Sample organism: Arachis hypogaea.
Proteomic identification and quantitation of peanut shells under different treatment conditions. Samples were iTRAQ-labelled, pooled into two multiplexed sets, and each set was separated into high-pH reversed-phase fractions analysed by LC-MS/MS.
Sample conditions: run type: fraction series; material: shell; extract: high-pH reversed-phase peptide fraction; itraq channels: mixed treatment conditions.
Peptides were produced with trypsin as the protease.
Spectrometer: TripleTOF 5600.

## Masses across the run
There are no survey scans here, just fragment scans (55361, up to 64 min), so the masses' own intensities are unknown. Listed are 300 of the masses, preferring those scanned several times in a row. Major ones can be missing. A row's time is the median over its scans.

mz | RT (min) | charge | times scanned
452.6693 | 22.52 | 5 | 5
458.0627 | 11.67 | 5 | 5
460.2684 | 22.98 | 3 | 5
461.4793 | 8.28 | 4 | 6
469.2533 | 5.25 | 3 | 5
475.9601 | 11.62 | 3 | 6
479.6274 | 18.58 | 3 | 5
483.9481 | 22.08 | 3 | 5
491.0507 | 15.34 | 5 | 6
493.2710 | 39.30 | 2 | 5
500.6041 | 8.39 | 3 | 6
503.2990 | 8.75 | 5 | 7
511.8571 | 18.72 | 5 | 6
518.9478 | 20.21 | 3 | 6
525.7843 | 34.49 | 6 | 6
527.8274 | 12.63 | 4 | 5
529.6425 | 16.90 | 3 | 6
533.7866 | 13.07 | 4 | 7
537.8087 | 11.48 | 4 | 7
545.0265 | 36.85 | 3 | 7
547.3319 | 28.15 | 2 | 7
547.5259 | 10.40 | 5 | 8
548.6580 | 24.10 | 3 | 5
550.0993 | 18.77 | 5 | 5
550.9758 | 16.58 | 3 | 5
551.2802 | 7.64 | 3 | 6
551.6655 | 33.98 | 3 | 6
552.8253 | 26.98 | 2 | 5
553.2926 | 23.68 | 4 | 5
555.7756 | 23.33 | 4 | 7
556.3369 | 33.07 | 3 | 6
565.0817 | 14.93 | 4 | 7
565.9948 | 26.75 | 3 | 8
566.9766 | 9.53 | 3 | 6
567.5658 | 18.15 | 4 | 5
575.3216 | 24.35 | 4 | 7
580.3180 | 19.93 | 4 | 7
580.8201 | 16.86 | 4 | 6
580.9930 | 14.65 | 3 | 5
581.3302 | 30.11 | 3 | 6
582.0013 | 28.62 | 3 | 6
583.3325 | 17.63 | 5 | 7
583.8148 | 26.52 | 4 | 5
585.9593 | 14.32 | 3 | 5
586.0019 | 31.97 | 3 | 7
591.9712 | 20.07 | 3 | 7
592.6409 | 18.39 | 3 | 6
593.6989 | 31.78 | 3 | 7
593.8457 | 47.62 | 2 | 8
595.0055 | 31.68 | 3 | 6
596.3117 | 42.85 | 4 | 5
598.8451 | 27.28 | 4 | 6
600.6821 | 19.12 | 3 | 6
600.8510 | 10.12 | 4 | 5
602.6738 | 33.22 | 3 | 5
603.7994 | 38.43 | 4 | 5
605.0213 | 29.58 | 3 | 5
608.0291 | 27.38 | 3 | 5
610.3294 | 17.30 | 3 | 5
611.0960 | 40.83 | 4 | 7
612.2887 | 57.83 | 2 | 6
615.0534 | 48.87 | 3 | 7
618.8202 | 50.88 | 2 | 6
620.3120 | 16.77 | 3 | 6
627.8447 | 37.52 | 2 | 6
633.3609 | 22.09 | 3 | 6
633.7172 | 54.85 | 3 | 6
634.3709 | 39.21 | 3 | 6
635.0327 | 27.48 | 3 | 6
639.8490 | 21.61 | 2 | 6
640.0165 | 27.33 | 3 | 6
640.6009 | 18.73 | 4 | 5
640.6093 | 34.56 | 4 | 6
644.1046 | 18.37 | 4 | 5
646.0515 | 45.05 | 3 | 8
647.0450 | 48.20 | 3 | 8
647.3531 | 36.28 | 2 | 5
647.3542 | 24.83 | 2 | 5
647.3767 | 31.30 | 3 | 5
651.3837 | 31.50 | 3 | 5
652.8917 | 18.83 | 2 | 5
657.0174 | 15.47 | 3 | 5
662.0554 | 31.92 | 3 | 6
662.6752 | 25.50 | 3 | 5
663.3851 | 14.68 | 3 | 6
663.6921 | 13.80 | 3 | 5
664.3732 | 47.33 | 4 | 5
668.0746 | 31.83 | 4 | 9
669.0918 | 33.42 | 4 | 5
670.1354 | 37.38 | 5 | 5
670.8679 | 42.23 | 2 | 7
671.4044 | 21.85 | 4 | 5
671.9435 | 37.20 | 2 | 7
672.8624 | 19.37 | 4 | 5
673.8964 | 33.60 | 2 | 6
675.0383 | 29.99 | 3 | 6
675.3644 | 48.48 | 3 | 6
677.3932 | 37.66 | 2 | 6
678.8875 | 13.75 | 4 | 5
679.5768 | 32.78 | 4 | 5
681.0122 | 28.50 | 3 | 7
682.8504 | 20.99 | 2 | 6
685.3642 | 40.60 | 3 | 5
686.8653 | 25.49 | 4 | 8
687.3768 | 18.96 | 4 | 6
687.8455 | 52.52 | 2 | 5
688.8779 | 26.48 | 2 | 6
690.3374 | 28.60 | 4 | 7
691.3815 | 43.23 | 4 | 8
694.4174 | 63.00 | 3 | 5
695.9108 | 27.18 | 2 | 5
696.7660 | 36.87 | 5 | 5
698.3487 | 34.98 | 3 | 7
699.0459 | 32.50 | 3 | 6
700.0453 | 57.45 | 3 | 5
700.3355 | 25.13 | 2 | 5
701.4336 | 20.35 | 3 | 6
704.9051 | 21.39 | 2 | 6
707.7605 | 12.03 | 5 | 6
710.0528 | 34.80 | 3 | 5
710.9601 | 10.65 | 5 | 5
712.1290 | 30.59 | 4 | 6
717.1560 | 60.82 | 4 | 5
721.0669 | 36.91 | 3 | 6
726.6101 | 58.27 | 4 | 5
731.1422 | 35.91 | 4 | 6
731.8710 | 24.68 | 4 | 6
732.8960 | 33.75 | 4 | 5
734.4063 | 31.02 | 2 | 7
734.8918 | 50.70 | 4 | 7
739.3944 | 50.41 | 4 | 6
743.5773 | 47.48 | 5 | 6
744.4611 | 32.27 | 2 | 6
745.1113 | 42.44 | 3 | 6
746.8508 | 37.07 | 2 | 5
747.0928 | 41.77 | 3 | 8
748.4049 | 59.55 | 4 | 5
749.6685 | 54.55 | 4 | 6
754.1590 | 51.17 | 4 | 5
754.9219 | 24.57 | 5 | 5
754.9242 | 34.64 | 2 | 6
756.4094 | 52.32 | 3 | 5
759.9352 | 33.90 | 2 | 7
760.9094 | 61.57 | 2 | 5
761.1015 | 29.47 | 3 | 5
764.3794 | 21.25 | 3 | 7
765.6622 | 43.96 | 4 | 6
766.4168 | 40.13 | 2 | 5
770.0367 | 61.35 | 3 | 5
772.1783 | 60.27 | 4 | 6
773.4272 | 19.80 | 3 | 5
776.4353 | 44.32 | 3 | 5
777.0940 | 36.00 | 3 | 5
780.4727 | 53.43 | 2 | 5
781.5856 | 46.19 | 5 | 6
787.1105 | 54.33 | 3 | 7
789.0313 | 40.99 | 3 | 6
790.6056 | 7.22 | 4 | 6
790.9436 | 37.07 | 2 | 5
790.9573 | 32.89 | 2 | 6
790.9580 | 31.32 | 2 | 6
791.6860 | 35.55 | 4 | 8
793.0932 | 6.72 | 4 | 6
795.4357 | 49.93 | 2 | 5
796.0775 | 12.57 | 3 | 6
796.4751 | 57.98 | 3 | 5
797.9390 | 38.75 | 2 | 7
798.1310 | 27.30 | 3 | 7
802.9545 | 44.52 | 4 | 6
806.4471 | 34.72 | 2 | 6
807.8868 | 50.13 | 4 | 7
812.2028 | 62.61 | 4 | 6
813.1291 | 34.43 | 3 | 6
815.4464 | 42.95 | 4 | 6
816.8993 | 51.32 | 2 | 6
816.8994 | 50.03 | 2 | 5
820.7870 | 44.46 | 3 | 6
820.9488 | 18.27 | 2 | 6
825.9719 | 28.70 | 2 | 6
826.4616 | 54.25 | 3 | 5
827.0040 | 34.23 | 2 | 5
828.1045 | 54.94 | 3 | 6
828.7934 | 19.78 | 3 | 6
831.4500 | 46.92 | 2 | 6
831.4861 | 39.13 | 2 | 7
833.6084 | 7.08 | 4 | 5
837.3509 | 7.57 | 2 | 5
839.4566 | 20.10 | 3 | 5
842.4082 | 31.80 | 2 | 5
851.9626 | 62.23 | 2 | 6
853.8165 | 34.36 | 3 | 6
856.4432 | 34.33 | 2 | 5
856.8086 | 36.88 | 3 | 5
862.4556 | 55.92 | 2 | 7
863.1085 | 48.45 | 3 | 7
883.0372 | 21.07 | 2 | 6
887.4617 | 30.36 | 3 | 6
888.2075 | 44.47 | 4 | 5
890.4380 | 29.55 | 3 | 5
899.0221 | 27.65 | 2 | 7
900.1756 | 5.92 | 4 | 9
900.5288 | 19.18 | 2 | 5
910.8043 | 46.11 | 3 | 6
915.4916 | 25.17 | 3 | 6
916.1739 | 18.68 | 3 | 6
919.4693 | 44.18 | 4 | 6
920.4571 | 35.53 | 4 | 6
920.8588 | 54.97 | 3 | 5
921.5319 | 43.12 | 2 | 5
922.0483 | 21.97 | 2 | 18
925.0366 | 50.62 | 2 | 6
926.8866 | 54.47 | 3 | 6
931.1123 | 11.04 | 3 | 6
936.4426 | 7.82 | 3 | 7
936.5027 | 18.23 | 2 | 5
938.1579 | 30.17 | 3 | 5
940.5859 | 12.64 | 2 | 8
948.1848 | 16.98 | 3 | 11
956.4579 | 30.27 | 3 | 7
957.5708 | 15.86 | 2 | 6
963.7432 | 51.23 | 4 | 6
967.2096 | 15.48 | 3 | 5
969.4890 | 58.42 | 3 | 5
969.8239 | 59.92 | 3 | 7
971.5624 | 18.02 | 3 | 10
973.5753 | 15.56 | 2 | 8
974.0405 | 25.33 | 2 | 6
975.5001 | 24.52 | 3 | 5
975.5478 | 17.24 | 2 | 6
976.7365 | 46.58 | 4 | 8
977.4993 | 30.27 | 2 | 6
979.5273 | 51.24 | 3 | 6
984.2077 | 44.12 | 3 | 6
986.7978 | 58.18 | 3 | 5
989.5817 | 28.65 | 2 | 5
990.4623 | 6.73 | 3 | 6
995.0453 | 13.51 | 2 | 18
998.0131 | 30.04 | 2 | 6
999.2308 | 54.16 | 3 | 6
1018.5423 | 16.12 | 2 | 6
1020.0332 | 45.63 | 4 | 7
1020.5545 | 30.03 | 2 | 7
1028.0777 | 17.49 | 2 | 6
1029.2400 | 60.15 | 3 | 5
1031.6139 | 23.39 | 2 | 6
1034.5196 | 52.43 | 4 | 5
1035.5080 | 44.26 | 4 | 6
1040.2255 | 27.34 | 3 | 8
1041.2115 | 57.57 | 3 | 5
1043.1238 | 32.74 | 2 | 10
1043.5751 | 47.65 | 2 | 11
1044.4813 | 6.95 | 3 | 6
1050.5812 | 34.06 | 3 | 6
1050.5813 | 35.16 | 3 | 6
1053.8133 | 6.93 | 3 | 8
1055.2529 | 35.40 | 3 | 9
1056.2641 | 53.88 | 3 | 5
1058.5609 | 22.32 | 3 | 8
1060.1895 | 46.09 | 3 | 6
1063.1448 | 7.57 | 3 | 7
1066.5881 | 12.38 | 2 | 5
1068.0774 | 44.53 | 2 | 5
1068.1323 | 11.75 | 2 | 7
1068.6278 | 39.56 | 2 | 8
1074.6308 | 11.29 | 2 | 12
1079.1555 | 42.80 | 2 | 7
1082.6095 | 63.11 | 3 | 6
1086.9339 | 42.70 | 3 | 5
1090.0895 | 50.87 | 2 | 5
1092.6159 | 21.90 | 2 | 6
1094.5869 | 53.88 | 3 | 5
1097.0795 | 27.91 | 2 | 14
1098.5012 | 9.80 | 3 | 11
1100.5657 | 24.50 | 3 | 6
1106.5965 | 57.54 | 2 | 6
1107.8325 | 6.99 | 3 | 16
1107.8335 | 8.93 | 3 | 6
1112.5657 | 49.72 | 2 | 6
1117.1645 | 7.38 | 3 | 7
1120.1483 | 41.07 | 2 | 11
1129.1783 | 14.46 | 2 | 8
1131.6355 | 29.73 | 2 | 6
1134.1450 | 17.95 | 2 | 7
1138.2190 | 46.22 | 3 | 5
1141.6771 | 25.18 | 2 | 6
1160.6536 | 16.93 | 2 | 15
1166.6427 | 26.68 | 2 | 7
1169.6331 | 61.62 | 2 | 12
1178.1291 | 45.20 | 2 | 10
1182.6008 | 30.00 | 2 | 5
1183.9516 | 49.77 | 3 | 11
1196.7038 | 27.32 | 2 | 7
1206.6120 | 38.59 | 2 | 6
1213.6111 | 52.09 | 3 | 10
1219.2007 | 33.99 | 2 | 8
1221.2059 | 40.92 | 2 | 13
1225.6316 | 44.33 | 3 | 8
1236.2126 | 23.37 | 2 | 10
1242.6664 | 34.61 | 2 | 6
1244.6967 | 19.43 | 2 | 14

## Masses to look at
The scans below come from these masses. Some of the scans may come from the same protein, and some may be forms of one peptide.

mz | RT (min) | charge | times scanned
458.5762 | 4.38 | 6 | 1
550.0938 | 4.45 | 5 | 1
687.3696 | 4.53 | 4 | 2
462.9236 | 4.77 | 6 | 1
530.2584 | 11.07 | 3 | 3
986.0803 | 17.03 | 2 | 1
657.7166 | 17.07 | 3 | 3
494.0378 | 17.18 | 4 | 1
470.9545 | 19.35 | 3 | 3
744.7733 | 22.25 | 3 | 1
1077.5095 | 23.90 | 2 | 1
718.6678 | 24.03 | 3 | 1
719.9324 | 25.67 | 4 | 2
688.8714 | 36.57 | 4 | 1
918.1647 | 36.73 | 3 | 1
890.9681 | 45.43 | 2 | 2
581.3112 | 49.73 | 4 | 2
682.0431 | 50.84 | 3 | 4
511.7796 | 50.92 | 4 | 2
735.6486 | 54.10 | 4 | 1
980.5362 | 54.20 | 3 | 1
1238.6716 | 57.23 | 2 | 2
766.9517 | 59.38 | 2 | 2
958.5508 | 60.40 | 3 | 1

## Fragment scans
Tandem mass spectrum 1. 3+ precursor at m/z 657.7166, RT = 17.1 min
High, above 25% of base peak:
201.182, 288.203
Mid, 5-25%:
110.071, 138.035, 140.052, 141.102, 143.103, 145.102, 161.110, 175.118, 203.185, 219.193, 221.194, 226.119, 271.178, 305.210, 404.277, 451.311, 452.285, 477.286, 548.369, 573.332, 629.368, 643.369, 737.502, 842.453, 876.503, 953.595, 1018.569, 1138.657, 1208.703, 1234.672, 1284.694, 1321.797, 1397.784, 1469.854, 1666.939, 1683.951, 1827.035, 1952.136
Best hit: [iTRAQ8plex]-K[iTRAQ8plex]TDGQFIAVDLR
ID confidence: 0.99
Fragment assignments: 175.118 [y1], 271.178 [y2-NH3], 288.203 [y2], 305.210 [tag ion], 573.332 [y5], 643.369 [b6++], 737.502 [b1], 953.595 [b3], 1018.569 [y9], 1138.657 [b5], 1469.854 [b8], 1666.939 [b10-NH3], 1683.951 [b10]

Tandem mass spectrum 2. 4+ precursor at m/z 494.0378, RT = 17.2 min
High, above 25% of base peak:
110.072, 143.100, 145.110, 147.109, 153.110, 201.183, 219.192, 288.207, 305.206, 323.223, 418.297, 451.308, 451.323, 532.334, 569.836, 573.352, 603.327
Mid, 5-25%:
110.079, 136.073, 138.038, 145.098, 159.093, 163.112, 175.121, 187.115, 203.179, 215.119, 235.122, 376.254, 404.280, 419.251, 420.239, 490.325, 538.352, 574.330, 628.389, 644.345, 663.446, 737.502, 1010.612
Best hit: [iTRAQ8plex]-K[iTRAQ8plex]TDGQFIAVDLR isolated at M+2
ID confidence: 0.50
Fragment assignments: 175.121 [y1], 288.207 [y2], 569.836 [b5++], 737.502 [b1], 1010.612 [b4]

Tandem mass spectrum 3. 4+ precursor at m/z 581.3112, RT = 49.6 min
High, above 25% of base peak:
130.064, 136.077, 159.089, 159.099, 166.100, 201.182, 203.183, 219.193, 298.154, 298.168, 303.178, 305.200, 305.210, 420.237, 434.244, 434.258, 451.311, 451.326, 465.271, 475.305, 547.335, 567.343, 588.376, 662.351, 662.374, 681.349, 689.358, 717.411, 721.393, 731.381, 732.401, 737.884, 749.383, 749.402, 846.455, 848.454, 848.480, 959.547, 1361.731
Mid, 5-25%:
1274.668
Best hit: [iTRAQ8plex]-ELDSVLSEWLEEHK[iTRAQ8plex]
ID confidence: 0.99
Fragment assignments: 159.089 [immonium W], 305.210 [tag ion], 434.258 [b1], 451.311 [y1], 547.335 [b2], 588.376 [y2], 662.374 [b3], 681.349 [y8++], 717.411 [y3], 721.393 [a4], 731.381 [b4-H2O], 737.884 [y9++], 749.402 [b4], 846.455 [y4], 848.454 [b5], 959.547 [y5], 1274.668 [y7]

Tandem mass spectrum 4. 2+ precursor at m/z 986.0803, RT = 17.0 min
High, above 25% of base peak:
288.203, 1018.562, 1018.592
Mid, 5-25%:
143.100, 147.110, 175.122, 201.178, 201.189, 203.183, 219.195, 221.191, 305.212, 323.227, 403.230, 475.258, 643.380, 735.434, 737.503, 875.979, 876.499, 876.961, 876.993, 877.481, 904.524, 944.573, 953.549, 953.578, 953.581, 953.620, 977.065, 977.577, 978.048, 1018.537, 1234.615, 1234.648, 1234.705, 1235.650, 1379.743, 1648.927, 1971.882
The same neutral mass as scan 1, at another charge and at about the same time. The peaks in common include that scan's b1, b3, b6++, y1, y2 and y9.
Best hit: [iTRAQ8plex]-K[iTRAQ8plex]TDGQFIAVDLR
ID confidence: 0.99
Fragment assignments: 175.122 [y1], 288.203 [y2], 305.212 [tag ion], 403.230 [y3], 643.380 [b6++], 735.434 [b8++], 737.503 [b1], 953.581 [b3], 977.065 [precursor-H2O++], 977.577 [precursor-NH3++], 1018.562 [y9], 1234.648 [y11]

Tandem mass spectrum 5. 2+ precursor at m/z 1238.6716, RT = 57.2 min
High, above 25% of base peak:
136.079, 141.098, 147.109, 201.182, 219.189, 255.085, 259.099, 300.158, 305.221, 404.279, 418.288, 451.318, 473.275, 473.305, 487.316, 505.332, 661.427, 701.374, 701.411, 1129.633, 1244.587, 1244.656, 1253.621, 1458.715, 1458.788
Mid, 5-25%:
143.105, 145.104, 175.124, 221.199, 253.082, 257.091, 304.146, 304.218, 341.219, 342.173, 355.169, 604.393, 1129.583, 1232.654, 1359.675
Best hit: [iTRAQ8plex]-ISVGIEDVN[Deamidated]DLISDLDNALR
ID confidence: 0.70
Not ruled out: [iTRAQ8plex]-ISVGIEDVNDLISDLDNALR isolated at M+1 (prob. 0.15)
The extra dalton could be deamidation or an isotope peak.
Fragment assignments under the best match: 473.275 [y4], 487.316 [b2-H2O], 505.332 [b2], 604.393 [b3], 661.427 [b4], 1129.633 [y10], 1232.654 [b9], 1244.656 [y11], 1359.675 [y12], 1458.715 [y13]

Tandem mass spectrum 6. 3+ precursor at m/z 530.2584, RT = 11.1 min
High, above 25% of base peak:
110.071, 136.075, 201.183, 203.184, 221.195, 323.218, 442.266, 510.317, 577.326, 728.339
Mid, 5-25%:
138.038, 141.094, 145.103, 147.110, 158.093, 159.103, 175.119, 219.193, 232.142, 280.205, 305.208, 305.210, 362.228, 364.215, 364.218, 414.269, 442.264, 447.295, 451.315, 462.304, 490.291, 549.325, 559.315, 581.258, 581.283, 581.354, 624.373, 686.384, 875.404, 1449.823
Best hit: [iTRAQ8plex]-GQSHFFGYEGR
ID confidence: 0.99
Fragment assignments: 110.071 [immonium H], 136.075 [immonium Y], 158.093 [y1-NH3], 175.119 [y1], 232.142 [y2], 362.228 [b1], 462.304 [a2], 490.291 [b2], 549.325 [a3], 559.315 [b3-H2O], 577.326 [b3], 581.258 [y5], 728.339 [y6], 875.404 [y7]

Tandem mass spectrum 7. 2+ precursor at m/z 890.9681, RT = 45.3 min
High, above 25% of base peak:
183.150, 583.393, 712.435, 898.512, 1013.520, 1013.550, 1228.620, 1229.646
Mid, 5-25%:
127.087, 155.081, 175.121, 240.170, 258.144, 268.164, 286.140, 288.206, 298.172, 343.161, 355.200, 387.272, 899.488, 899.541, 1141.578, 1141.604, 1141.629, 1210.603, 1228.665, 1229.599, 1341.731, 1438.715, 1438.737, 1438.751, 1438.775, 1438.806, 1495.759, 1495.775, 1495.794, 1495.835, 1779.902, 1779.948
Best hit: [Acetyl]-SGVGPISQDWEPVVIR
ID confidence: 0.99
Fragment assignments: 127.087 [internal GP-CO], 155.081 [internal GP], 175.121 [y1], 258.144 [a3], 268.164 [internal GPI], 286.140 [b3], 288.206 [y2], 343.161 [b4], 355.200 [internal GPIS], 387.272 [y3], 583.393 [y5], 712.435 [y6], 898.512 [y7], 1013.550 [y8], 1141.604 [y9], 1228.620 [y10], 1341.731 [y11], 1438.775 [y12], 1495.794 [y13]

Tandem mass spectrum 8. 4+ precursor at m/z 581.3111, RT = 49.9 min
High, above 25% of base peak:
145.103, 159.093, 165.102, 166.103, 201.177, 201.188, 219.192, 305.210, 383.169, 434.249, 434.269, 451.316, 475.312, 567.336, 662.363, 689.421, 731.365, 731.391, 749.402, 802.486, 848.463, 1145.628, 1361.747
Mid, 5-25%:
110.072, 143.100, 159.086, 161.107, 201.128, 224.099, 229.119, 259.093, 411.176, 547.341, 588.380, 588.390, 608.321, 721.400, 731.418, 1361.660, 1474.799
Same precursor as scan 3 and at about the same time. Recurring here: scan 3's b1, b2, b3, b4, b5, y1 and y2.
Best hit: [iTRAQ8plex]-ELDSVLSEWLEEHK[iTRAQ8plex]
ID confidence: 0.99
Fragment assignments: 110.072 [immonium H], 159.093 [immonium W], 434.249 [b1], 451.316 [y1], 547.341 [b2], 588.380 [y2], 662.363 [b3], 721.400 [a4], 731.391 [b4-H2O], 749.402 [b4], 848.463 [b5], 1145.628 [y6], 1474.799 [y9]

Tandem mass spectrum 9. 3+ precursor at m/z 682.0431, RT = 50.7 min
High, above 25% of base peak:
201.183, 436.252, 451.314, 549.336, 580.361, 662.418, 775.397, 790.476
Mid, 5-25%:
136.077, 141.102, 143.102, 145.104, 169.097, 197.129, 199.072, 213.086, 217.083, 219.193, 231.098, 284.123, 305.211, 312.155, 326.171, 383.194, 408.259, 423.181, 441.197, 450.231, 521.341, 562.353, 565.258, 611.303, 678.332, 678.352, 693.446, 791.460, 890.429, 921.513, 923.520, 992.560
Best hit: [iTRAQ8plex]-MLIQMAETELEK[iTRAQ8plex]
ID confidence: 0.99
Fragment assignments: 213.086 [internal ET-H2O], 231.098 [internal ET], 305.211 [tag ion], 408.259 [a1], 436.252 [b1], 451.314 [y1], 521.341 [a2], 549.336 [b2], 562.353 [y2-H2O], 580.361 [y2], 662.418 [b3], 693.446 [y3], 790.476 [b4], 921.513 [b5], 923.520 [y5], 992.560 [b6]

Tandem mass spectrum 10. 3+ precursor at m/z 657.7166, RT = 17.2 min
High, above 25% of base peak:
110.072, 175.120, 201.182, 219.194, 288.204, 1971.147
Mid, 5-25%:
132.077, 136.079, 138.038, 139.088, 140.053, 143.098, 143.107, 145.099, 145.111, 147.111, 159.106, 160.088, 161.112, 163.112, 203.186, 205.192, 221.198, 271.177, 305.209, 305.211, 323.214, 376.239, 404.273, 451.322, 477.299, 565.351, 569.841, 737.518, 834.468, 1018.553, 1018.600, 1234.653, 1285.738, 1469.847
Same precursor as scan 1 and at about the same time. Shared peaks include that scan's b1, b8, y1 and y2.
Best hit: [iTRAQ8plex]-K[iTRAQ8plex]TDGQFIAVDLR
ID confidence: 0.99
Fragment assignments: 175.120 [y1], 271.177 [y2-NH3], 288.204 [y2], 305.211 [tag ion], 477.299 [b3++], 569.841 [b5++], 737.518 [b1], 1234.653 [y11], 1285.738 [b6], 1469.847 [b8], 1971.147 [precursor]

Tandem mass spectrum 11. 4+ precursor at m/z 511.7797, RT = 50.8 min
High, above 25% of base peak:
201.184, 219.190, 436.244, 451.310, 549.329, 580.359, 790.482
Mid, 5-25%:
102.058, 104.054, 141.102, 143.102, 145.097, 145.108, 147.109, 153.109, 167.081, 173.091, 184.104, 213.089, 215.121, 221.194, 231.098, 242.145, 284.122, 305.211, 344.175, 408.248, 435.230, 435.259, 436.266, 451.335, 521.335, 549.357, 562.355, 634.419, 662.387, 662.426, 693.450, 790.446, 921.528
The same neutral mass as scan 9, in a different charge state and at about the same time. Shared peaks include that scan's b2, b3, b4, b5, y1, y2 and y3.
Best hit: [iTRAQ8plex]-MLIQMAETELEK[iTRAQ8plex]
ID confidence: 0.99
Fragment assignments: 104.054 [immonium M], 305.211 [tag ion], 451.310 [y1], 521.335 [a2], 549.329 [b2], 562.355 [y2-H2O], 580.359 [y2], 634.419 [a3], 662.426 [b3], 693.450 [y3], 790.482 [b4], 921.528 [b5]

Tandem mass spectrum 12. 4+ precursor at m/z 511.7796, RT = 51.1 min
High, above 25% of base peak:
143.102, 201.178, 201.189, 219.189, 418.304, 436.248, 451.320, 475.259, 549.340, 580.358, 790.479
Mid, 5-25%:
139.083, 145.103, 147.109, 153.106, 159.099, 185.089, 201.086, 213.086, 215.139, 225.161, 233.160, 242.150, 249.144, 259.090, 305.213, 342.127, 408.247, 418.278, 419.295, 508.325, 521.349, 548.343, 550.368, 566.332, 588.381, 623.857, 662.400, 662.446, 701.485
Same precursor as scan 11 and at about the same time. Recurring here: that scan's b2, b4, y1 and y2.
Best hit: [iTRAQ8plex]-MLIQMAETELEK[iTRAQ8plex]
ID confidence: 0.90
Fragment assignments: 305.213 [tag ion], 436.248 [b1], 451.320 [y1], 521.349 [a2], 549.340 [b2], 580.358 [y2], 790.479 [b4]

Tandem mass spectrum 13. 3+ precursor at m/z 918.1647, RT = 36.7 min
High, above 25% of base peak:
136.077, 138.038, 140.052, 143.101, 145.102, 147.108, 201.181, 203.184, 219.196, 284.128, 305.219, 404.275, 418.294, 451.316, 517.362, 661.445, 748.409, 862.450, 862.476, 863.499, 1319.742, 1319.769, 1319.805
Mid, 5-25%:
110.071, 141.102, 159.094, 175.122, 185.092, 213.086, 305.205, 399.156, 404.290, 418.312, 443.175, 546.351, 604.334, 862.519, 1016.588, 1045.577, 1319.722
Best hit: [iTRAQ8plex]-IQSDPSIWSDPLEFK[iTRAQ8plex]PER
ID confidence: 0.90
Fragment assignments: 418.294 [b1], 546.351 [b2], 748.409 [b4], 1045.577 [b7]

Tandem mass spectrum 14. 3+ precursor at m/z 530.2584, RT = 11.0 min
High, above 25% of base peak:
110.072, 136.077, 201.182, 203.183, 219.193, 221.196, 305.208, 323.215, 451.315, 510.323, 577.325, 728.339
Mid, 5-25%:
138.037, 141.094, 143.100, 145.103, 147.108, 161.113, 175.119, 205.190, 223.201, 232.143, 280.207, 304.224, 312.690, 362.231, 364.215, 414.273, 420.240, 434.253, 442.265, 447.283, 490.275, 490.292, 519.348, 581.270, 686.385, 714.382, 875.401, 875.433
Same precursor as scan 6 and at about the same time. Shared peaks include that scan's b1, b2, b3, y1, y2, y5, y6 and y7.
Best hit: [iTRAQ8plex]-GQSHFFGYEGR
ID confidence: 0.99
Fragment assignments: 110.072 [immonium H], 136.077 [immonium Y], 175.119 [y1], 232.143 [y2], 362.231 [b1], 490.292 [b2], 577.325 [b3], 581.270 [y5], 686.385 [a4], 714.382 [b4], 728.339 [y6], 875.401 [y7]

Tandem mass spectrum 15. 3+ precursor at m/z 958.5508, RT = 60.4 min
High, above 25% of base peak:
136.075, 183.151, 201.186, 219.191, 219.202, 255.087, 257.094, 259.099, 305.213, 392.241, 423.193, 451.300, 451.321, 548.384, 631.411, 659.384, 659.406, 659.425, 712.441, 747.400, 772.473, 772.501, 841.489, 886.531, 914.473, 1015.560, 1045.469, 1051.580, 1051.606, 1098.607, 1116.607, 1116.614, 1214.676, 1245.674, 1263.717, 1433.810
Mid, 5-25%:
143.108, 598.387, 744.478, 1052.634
Best hit: [iTRAQ8plex]-SGPLLNETFLGLLYPIENFK[iTRAQ8plex]
ID confidence: 0.99
Fragment assignments: 136.075 [immonium Y], 305.213 [tag ion], 392.241 [b1], 451.321 [y1], 598.387 [y2], 631.411 [a4], 659.406 [b4], 712.441 [y3], 772.501 [b5], 841.489 [y4], 886.531 [b6], 1015.560 [b7], 1051.580 [y15++], 1051.606 [y6], 1098.607 [b8-H2O], 1116.614 [b8], 1214.676 [y7], 1245.674 [b9-H2O], 1433.810 [b11]

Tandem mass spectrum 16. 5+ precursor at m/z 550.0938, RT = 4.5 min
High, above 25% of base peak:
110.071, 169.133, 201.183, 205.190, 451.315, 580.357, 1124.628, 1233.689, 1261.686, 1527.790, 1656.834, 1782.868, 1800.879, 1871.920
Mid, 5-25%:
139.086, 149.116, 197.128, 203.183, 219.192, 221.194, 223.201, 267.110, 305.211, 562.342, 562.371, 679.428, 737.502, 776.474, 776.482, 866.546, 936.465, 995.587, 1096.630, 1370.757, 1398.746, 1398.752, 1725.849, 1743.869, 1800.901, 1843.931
Best hit: [iTRAQ8plex]-K[iTRAQ8plex]EEEHHEESGAVPVEK[iTRAQ8plex]
ID confidence: 0.99
Fragment assignments: 110.071 [immonium H], 169.133 [internal VP-CO], 197.128 [internal VP], 267.110 [internal EH], 305.211 [tag ion], 451.315 [y1], 562.342 [y2-H2O], 580.357 [y2], 679.428 [y3], 737.502 [b1], 776.482 [y4], 866.546 [b2], 936.465 [b11++], 995.587 [b3], 1124.628 [b4], 1233.689 [a5], 1261.686 [b5], 1370.757 [a6], 1398.752 [b6], 1527.790 [b7], 1656.834 [b8], 1725.849 [b9-H2O], 1743.869 [b9], 1782.868 [b10-H2O], 1800.901 [b10], 1843.931 [a11], 1871.920 [b11]

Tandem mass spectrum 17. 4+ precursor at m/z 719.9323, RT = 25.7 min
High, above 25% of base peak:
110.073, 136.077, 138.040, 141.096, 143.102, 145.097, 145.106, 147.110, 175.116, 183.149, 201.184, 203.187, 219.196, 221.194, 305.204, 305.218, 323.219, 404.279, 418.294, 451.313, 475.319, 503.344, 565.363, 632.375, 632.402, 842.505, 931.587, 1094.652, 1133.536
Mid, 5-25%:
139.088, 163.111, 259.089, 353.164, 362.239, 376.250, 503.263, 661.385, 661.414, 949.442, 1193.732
Best hit: [iTRAQ8plex]-VVEPIIGSDGIEK[iTRAQ8plex]PAVVNK[iTRAQ8plex]
ID confidence: 0.90
Fragment assignments: 404.279 [b1], 451.313 [y1], 503.344 [b2], 565.363 [y2], 632.402 [b3], 931.587 [y6]

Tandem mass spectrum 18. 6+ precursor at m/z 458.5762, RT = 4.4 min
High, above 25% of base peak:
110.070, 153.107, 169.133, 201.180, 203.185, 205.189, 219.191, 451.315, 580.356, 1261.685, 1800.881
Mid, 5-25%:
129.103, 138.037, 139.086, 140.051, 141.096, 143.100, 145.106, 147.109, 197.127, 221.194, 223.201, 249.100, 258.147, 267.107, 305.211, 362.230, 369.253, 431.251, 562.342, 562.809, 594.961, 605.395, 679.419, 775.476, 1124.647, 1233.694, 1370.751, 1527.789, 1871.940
Same neutral mass as scan 16, at another charge and at about the same time. The peaks in common include that scan's b4, b5, b7, b10, b11, y1, y2 and y3.
Best hit: [iTRAQ8plex]-K[iTRAQ8plex]EEEHHEESGAVPVEK[iTRAQ8plex]
ID confidence: 0.99
Fragment assignments: 110.070 [immonium H], 305.211 [tag ion], 369.253 [b1++], 451.315 [y1], 562.342 [y2-H2O], 562.809 [b4++], 580.356 [y2], 679.419 [y3], 1124.647 [b4], 1233.694 [a5], 1261.685 [b5], 1527.789 [b7], 1800.881 [b10], 1871.940 [b11]

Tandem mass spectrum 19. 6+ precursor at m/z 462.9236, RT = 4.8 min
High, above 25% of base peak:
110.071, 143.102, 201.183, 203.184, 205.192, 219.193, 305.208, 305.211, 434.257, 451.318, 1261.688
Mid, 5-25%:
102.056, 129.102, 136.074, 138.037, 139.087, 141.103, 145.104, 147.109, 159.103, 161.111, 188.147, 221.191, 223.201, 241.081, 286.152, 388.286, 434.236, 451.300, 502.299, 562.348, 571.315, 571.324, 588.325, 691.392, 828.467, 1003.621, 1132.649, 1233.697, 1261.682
Best hit: none found

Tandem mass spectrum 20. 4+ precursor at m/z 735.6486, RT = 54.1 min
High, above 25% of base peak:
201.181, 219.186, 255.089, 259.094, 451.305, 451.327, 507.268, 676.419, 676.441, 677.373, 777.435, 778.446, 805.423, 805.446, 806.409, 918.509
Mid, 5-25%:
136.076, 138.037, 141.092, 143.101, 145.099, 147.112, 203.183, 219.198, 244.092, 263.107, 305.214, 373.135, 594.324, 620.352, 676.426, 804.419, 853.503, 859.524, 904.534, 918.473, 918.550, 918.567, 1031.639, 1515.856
Best hit: [iTRAQ8plex]-SDLGGAIIEGADFSDAVLDLPQK[iTRAQ8plex]
ID confidence: 0.90
Fragment assignments: 244.092 [internal GAD], 373.135 [internal EGAD], 507.268 [b2], 620.352 [b3], 676.426 [y3], 677.373 [b4], 777.435 [a6], 805.423 [b6], 904.534 [y5], 918.509 [b7]

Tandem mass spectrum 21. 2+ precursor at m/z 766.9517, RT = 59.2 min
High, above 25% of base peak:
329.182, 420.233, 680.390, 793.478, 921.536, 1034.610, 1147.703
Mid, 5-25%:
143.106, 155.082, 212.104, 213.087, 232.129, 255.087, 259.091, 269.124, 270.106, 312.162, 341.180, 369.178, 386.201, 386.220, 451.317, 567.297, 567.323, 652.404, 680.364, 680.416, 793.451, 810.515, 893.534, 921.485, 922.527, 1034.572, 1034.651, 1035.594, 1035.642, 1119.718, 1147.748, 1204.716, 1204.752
Best hit: [iTRAQ8plex]-DFLLQLLGPNV
ID confidence: 0.99
Fragment assignments: 155.082 [internal GP], 212.104 [internal PN], 232.129 [y2], 269.124 [internal GPN], 329.182 [y3], 369.178 [y4-NH3], 386.201 [y4], 420.233 [b1], 567.297 [b2], 652.404 [a3], 680.390 [b3], 793.478 [b4], 893.534 [a5], 921.536 [b5], 1034.610 [b6], 1147.703 [b7], 1204.716 [b8]

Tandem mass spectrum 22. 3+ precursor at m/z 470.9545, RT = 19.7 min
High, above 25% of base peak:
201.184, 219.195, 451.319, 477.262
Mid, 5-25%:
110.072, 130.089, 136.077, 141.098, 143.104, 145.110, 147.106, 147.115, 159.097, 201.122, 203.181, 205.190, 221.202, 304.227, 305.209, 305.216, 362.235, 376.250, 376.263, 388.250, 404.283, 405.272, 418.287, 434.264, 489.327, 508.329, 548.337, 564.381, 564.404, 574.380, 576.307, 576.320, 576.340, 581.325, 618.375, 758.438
Best hit: [iTRAQ8plex]-GDVLSAIK[iTRAQ8plex]
ID confidence: 0.98
Fragment assignments: 305.216 [tag ion], 362.235 [b1], 418.287 [y5++], 451.319 [y1], 477.262 [b2], 548.337 [a3], 564.404 [y2], 758.438 [b5-H2O]

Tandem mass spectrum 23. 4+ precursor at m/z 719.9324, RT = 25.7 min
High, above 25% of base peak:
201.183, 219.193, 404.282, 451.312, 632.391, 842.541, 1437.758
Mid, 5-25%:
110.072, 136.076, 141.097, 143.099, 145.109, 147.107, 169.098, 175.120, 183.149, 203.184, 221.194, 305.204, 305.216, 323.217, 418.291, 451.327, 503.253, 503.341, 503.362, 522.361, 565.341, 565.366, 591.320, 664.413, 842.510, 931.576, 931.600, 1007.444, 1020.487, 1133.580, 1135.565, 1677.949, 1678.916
Same precursor as scan 17 and at about the same time. The peaks in common include that scan's b1, b2, b3, y1, y2 and y6.
Best hit: [iTRAQ8plex]-VVEPIIGSDGIEK[iTRAQ8plex]PAVVNK[iTRAQ8plex]
ID confidence: 0.90
Fragment assignments: 404.282 [b1], 451.312 [y1], 503.341 [b2], 565.366 [y2], 632.391 [b3], 842.541 [b5], 931.576 [y6]

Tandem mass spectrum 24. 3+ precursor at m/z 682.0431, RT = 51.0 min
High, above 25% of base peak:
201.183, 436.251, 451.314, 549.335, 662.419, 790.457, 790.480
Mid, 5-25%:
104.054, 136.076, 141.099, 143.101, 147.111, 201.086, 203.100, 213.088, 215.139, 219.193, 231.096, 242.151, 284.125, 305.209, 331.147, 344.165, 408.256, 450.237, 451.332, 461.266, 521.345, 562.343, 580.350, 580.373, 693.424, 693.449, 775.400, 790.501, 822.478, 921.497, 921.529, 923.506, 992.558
The same precursor as scan 9 and at about the same time. Recurring here: scan 9's b2, b3, b4, b5, b6, y1, y2 and y3.
Best hit: [iTRAQ8plex]-MLIQMAETELEK[iTRAQ8plex]
ID confidence: 0.99
Fragment assignments: 104.054 [immonium M], 201.086 [internal AE], 203.100 [internal ET-CO], 213.088 [internal ET-H2O], 231.096 [internal ET], 242.151 [internal IQ], 305.209 [tag ion], 408.256 [a1], 436.251 [b1], 451.314 [y1], 521.345 [a2], 549.335 [b2], 562.343 [y2-H2O], 580.350 [y2], 662.419 [b3], 693.449 [y3], 790.480 [b4], 822.478 [y4], 921.529 [b5], 992.558 [b6]

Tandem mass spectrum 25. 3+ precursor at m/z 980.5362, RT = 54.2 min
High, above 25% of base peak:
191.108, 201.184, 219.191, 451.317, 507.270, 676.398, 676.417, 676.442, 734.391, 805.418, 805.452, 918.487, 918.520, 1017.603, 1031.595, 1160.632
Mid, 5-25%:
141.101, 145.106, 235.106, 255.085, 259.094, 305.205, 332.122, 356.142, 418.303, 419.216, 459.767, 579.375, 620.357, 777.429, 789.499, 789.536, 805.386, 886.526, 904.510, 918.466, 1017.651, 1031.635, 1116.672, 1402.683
The same neutral mass as scan 20, at another charge and at about the same time. Recurring here: that scan's b2, b3 and b7.
Best hit: [iTRAQ8plex]-SDLGGAIIEGADFSDAVLDLPQK[iTRAQ8plex]
ID confidence: 0.99
Fragment assignments: 451.317 [y1], 507.270 [b2], 579.375 [y2], 620.357 [b3], 676.442 [y3], 734.391 [b5], 789.499 [y4], 886.526 [y5-H2O], 918.520 [b7], 1031.595 [b8], 1116.672 [y7], 1160.632 [b9]

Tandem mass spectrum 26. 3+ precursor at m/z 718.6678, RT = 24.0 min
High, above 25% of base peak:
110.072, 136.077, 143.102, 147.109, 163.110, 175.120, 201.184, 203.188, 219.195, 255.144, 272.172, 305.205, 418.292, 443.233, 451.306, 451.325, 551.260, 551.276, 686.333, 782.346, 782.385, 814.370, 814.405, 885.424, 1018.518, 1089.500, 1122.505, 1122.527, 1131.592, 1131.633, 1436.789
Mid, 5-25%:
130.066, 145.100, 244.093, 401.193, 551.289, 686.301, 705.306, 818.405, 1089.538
Best hit: [iTRAQ8plex]-MDSSGPWGFAGANEGNPR
ID confidence: 0.99
Fragment assignments: 175.120 [y1], 255.144 [y2-NH3], 272.172 [y2], 443.233 [y4], 551.276 [b2], 686.333 [y6], 814.370 [y8], 885.424 [y9], 1089.500 [y11], 1122.527 [b8]

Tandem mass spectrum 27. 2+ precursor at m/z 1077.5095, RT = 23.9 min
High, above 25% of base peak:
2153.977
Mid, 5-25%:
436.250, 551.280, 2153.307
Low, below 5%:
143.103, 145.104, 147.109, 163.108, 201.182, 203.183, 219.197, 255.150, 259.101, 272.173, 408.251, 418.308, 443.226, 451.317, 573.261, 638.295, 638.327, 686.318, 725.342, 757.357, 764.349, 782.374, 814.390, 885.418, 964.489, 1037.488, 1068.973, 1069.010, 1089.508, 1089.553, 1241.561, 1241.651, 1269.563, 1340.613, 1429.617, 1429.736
The same neutral mass as scan 26, at another charge and at about the same time. Recurring here: scan 26's b2, y2, y6, y9 and y11.
Best hit: [iTRAQ8plex]-MDSSGPWGFAGANEGNPR
ID confidence: 0.99
Fragment assignments: 255.150 [y2-NH3], 272.173 [y2], 408.251 [a1], 436.250 [b1], 551.280 [b2], 638.295 [y12++], 686.318 [y6], 725.342 [b4], 757.357 [y7], 764.349 [b5-H2O], 782.374 [b5], 814.390 [y8], 885.418 [y9], 1068.973 [precursor-NH3++], 1089.508 [y11], 1269.563 [b9], 1340.613 [b10]

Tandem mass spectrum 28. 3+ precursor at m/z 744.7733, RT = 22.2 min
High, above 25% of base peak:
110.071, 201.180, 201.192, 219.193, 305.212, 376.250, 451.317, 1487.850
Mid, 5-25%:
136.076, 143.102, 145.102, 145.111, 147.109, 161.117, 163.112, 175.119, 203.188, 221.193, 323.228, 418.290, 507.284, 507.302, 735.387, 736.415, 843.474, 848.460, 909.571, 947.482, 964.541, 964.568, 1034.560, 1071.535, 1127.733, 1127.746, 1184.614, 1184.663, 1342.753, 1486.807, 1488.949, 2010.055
Best hit: [iTRAQ8plex]-AMVELEGAPFK[iTRAQ8plex]K[iTRAQ8plex]
ID confidence: 0.80
Fragment assignments: 305.212 [tag ion], 376.250 [b1], 451.317 [y1], 507.284 [b2], 735.387 [b4], 1034.560 [b7], 1127.746 [y4], 1184.614 [b9-H2O]

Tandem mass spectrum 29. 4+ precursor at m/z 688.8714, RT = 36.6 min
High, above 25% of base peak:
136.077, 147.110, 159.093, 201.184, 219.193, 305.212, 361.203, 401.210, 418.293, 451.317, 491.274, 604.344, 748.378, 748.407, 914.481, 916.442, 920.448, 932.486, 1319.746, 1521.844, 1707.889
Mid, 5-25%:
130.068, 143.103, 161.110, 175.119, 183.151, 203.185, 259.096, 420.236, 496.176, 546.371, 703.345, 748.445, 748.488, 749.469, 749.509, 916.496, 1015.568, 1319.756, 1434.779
Best hit: [iTRAQ8plex]-IQSDPSIWSDPLEFK[iTRAQ8plex]PER
ID confidence: 0.99
Fragment assignments: 159.093 [immonium W], 175.119 [y1], 305.212 [tag ion], 401.210 [y3], 418.293 [b1], 748.407 [b4], 914.481 [b6-H2O], 932.486 [b6], 1319.756 [y8], 1434.779 [y9], 1707.889 [y11]

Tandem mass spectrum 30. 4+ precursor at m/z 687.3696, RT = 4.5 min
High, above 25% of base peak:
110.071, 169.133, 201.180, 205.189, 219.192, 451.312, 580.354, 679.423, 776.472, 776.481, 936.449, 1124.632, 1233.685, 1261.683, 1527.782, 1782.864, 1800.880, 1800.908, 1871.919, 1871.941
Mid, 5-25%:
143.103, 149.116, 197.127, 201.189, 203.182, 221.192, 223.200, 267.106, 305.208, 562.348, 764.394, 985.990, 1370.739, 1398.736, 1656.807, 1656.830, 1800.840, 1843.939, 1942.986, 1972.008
Same neutral mass as scan 16, at another charge and at about the same time. The peaks in common include that scan's b8, b10, b11, b11++, y1, y2, y3 and y4.
Best hit: [iTRAQ8plex]-K[iTRAQ8plex]EEEHHEESGAVPVEK[iTRAQ8plex]
ID confidence: 0.99
Fragment assignments: 110.071 [immonium H], 169.133 [internal VP-CO], 197.127 [internal VP], 267.106 [internal EH], 305.208 [tag ion], 451.312 [y1], 562.348 [y2-H2O], 580.354 [y2], 679.423 [y3], 764.394 [b7++], 776.481 [y4], 936.449 [b11++], 985.990 [b12++], 1124.632 [b4], 1233.685 [a5], 1261.683 [b5], 1370.739 [a6], 1398.736 [b6], 1527.782 [b7], 1656.830 [b8], 1782.864 [b10-H2O], 1800.908 [b10], 1871.941 [b11]

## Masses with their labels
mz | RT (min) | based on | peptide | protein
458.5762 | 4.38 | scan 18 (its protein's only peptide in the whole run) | [iTRAQ8plex]-K[iTRAQ8plex]EEEHHEESGAVPVEK[iTRAQ8plex] | Dehydrin (A0A445CFL9) (rests on one peptide)
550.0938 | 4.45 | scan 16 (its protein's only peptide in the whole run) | [iTRAQ8plex]-K[iTRAQ8plex]EEEHHEESGAVPVEK[iTRAQ8plex] | Dehydrin (A0A445CFL9) (rests on one peptide)
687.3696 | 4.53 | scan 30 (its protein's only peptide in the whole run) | [iTRAQ8plex]-K[iTRAQ8plex]EEEHHEESGAVPVEK[iTRAQ8plex] | Dehydrin (A0A445CFL9) (rests on one peptide)
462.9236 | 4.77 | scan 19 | no label | -
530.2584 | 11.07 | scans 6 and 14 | [iTRAQ8plex]-GQSHFFGYEGR | PFP-BETA
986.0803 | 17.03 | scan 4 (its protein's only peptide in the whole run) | [iTRAQ8plex]-K[iTRAQ8plex]TDGQFIAVDLR | O-fucosyltransferase family protein (A0A444XBP1) (rests on one peptide)
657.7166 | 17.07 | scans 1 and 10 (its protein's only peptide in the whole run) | [iTRAQ8plex]-K[iTRAQ8plex]TDGQFIAVDLR | O-fucosyltransferase family protein (A0A444XBP1) (rests on one peptide)
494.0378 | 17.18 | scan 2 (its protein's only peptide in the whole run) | [iTRAQ8plex]-K[iTRAQ8plex]TDGQFIAVDLR isolated at M+2 (only a guess) | O-fucosyltransferase family protein (A0A444XBP1), if the peptide is right (rests on one peptide)
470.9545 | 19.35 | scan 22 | [iTRAQ8plex]-GDVLSAIK[iTRAQ8plex] | Acetyltransferase component of pyruvate dehydrogenase complex (A0A444XRV9)
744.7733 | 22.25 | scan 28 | [iTRAQ8plex]-AMVELEGAPFK[iTRAQ8plex]K[iTRAQ8plex] (uncertain) | PFP-BETA, if the peptide is right
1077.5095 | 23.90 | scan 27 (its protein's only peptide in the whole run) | [iTRAQ8plex]-MDSSGPWGFAGANEGNPR | Rieske domain-containing protein (A0A445E4W2) (rests on one peptide)
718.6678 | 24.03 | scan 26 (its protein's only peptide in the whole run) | [iTRAQ8plex]-MDSSGPWGFAGANEGNPR | Rieske domain-containing protein (A0A445E4W2) (rests on one peptide)
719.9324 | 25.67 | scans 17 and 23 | [iTRAQ8plex]-VVEPIIGSDGIEK[iTRAQ8plex]PAVVNK[iTRAQ8plex] | Acetyltransferase component of pyruvate dehydrogenase complex (A0A444XRV9)
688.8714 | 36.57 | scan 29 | [iTRAQ8plex]-IQSDPSIWSDPLEFK[iTRAQ8plex]PER | Cytochrome P450 (A0A445D0N9)
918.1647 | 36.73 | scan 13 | [iTRAQ8plex]-IQSDPSIWSDPLEFK[iTRAQ8plex]PER | Cytochrome P450 (A0A445D0N9)
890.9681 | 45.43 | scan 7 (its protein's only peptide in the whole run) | [Acetyl]-SGVGPISQDWEPVVIR | HTH cro/C1-type domain-containing protein (A0A445CI67) (rests on one peptide)
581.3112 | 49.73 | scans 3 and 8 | [iTRAQ8plex]-ELDSVLSEWLEEHK[iTRAQ8plex] | Cytochrome P450 (A0A445D0N9)
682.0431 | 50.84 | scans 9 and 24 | [iTRAQ8plex]-MLIQMAETELEK[iTRAQ8plex] | PFP-BETA
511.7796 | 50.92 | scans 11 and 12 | [iTRAQ8plex]-MLIQMAETELEK[iTRAQ8plex] | PFP-BETA
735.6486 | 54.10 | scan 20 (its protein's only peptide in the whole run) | [iTRAQ8plex]-SDLGGAIIEGADFSDAVLDLPQK[iTRAQ8plex] | Thylakoid lumenal protein (A0A444Z8Z4) (rests on one peptide)
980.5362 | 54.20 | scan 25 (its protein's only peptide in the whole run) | [iTRAQ8plex]-SDLGGAIIEGADFSDAVLDLPQK[iTRAQ8plex] | Thylakoid lumenal protein (A0A444Z8Z4) (rests on one peptide)
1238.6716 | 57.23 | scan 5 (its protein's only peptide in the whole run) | [iTRAQ8plex]-ISVGIEDVN[Deamidated]DLISDLDNALR (uncertain) | Cystathionine beta-lyase, chloroplastic (A0A445CM19), if the peptide is right (rests on one peptide)
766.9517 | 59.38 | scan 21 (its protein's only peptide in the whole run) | [iTRAQ8plex]-DFLLQLLGPNV | Annexin (A0A444Z1H2) (rests on one peptide)
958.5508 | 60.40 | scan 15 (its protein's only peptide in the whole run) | [iTRAQ8plex]-SGPLLNETFLGLLYPIENFK[iTRAQ8plex] | Trafficking protein particle complex subunit 2-like protein (A0A445DCC9) (rests on one peptide)

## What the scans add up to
- Scans 3, 8, 13 and 29: 2 peptides of Cytochrome P450 (Ahy_A05g022440, A0A445D0N9). These scans cover residues 269-282 and 424-441 of its 532 residues.
- Scans 6, 9, 11, 12, 14 and 24: 2 peptides of Pyrophosphate--fructose 6-phosphate 1-phosphotransferase subunit beta (PFP-BETA, A0A444ZCU5). These scans cover residues 404-415 and 428-438 of its 562 residues.
- Scans 17, 22 and 23: 2 peptides of Acetyltransferase component of pyruvate dehydrogenase complex (Ahy_B09g098673, A0A444XRV9). These scans cover residues 356-363 and 581-599 of its 635 residues.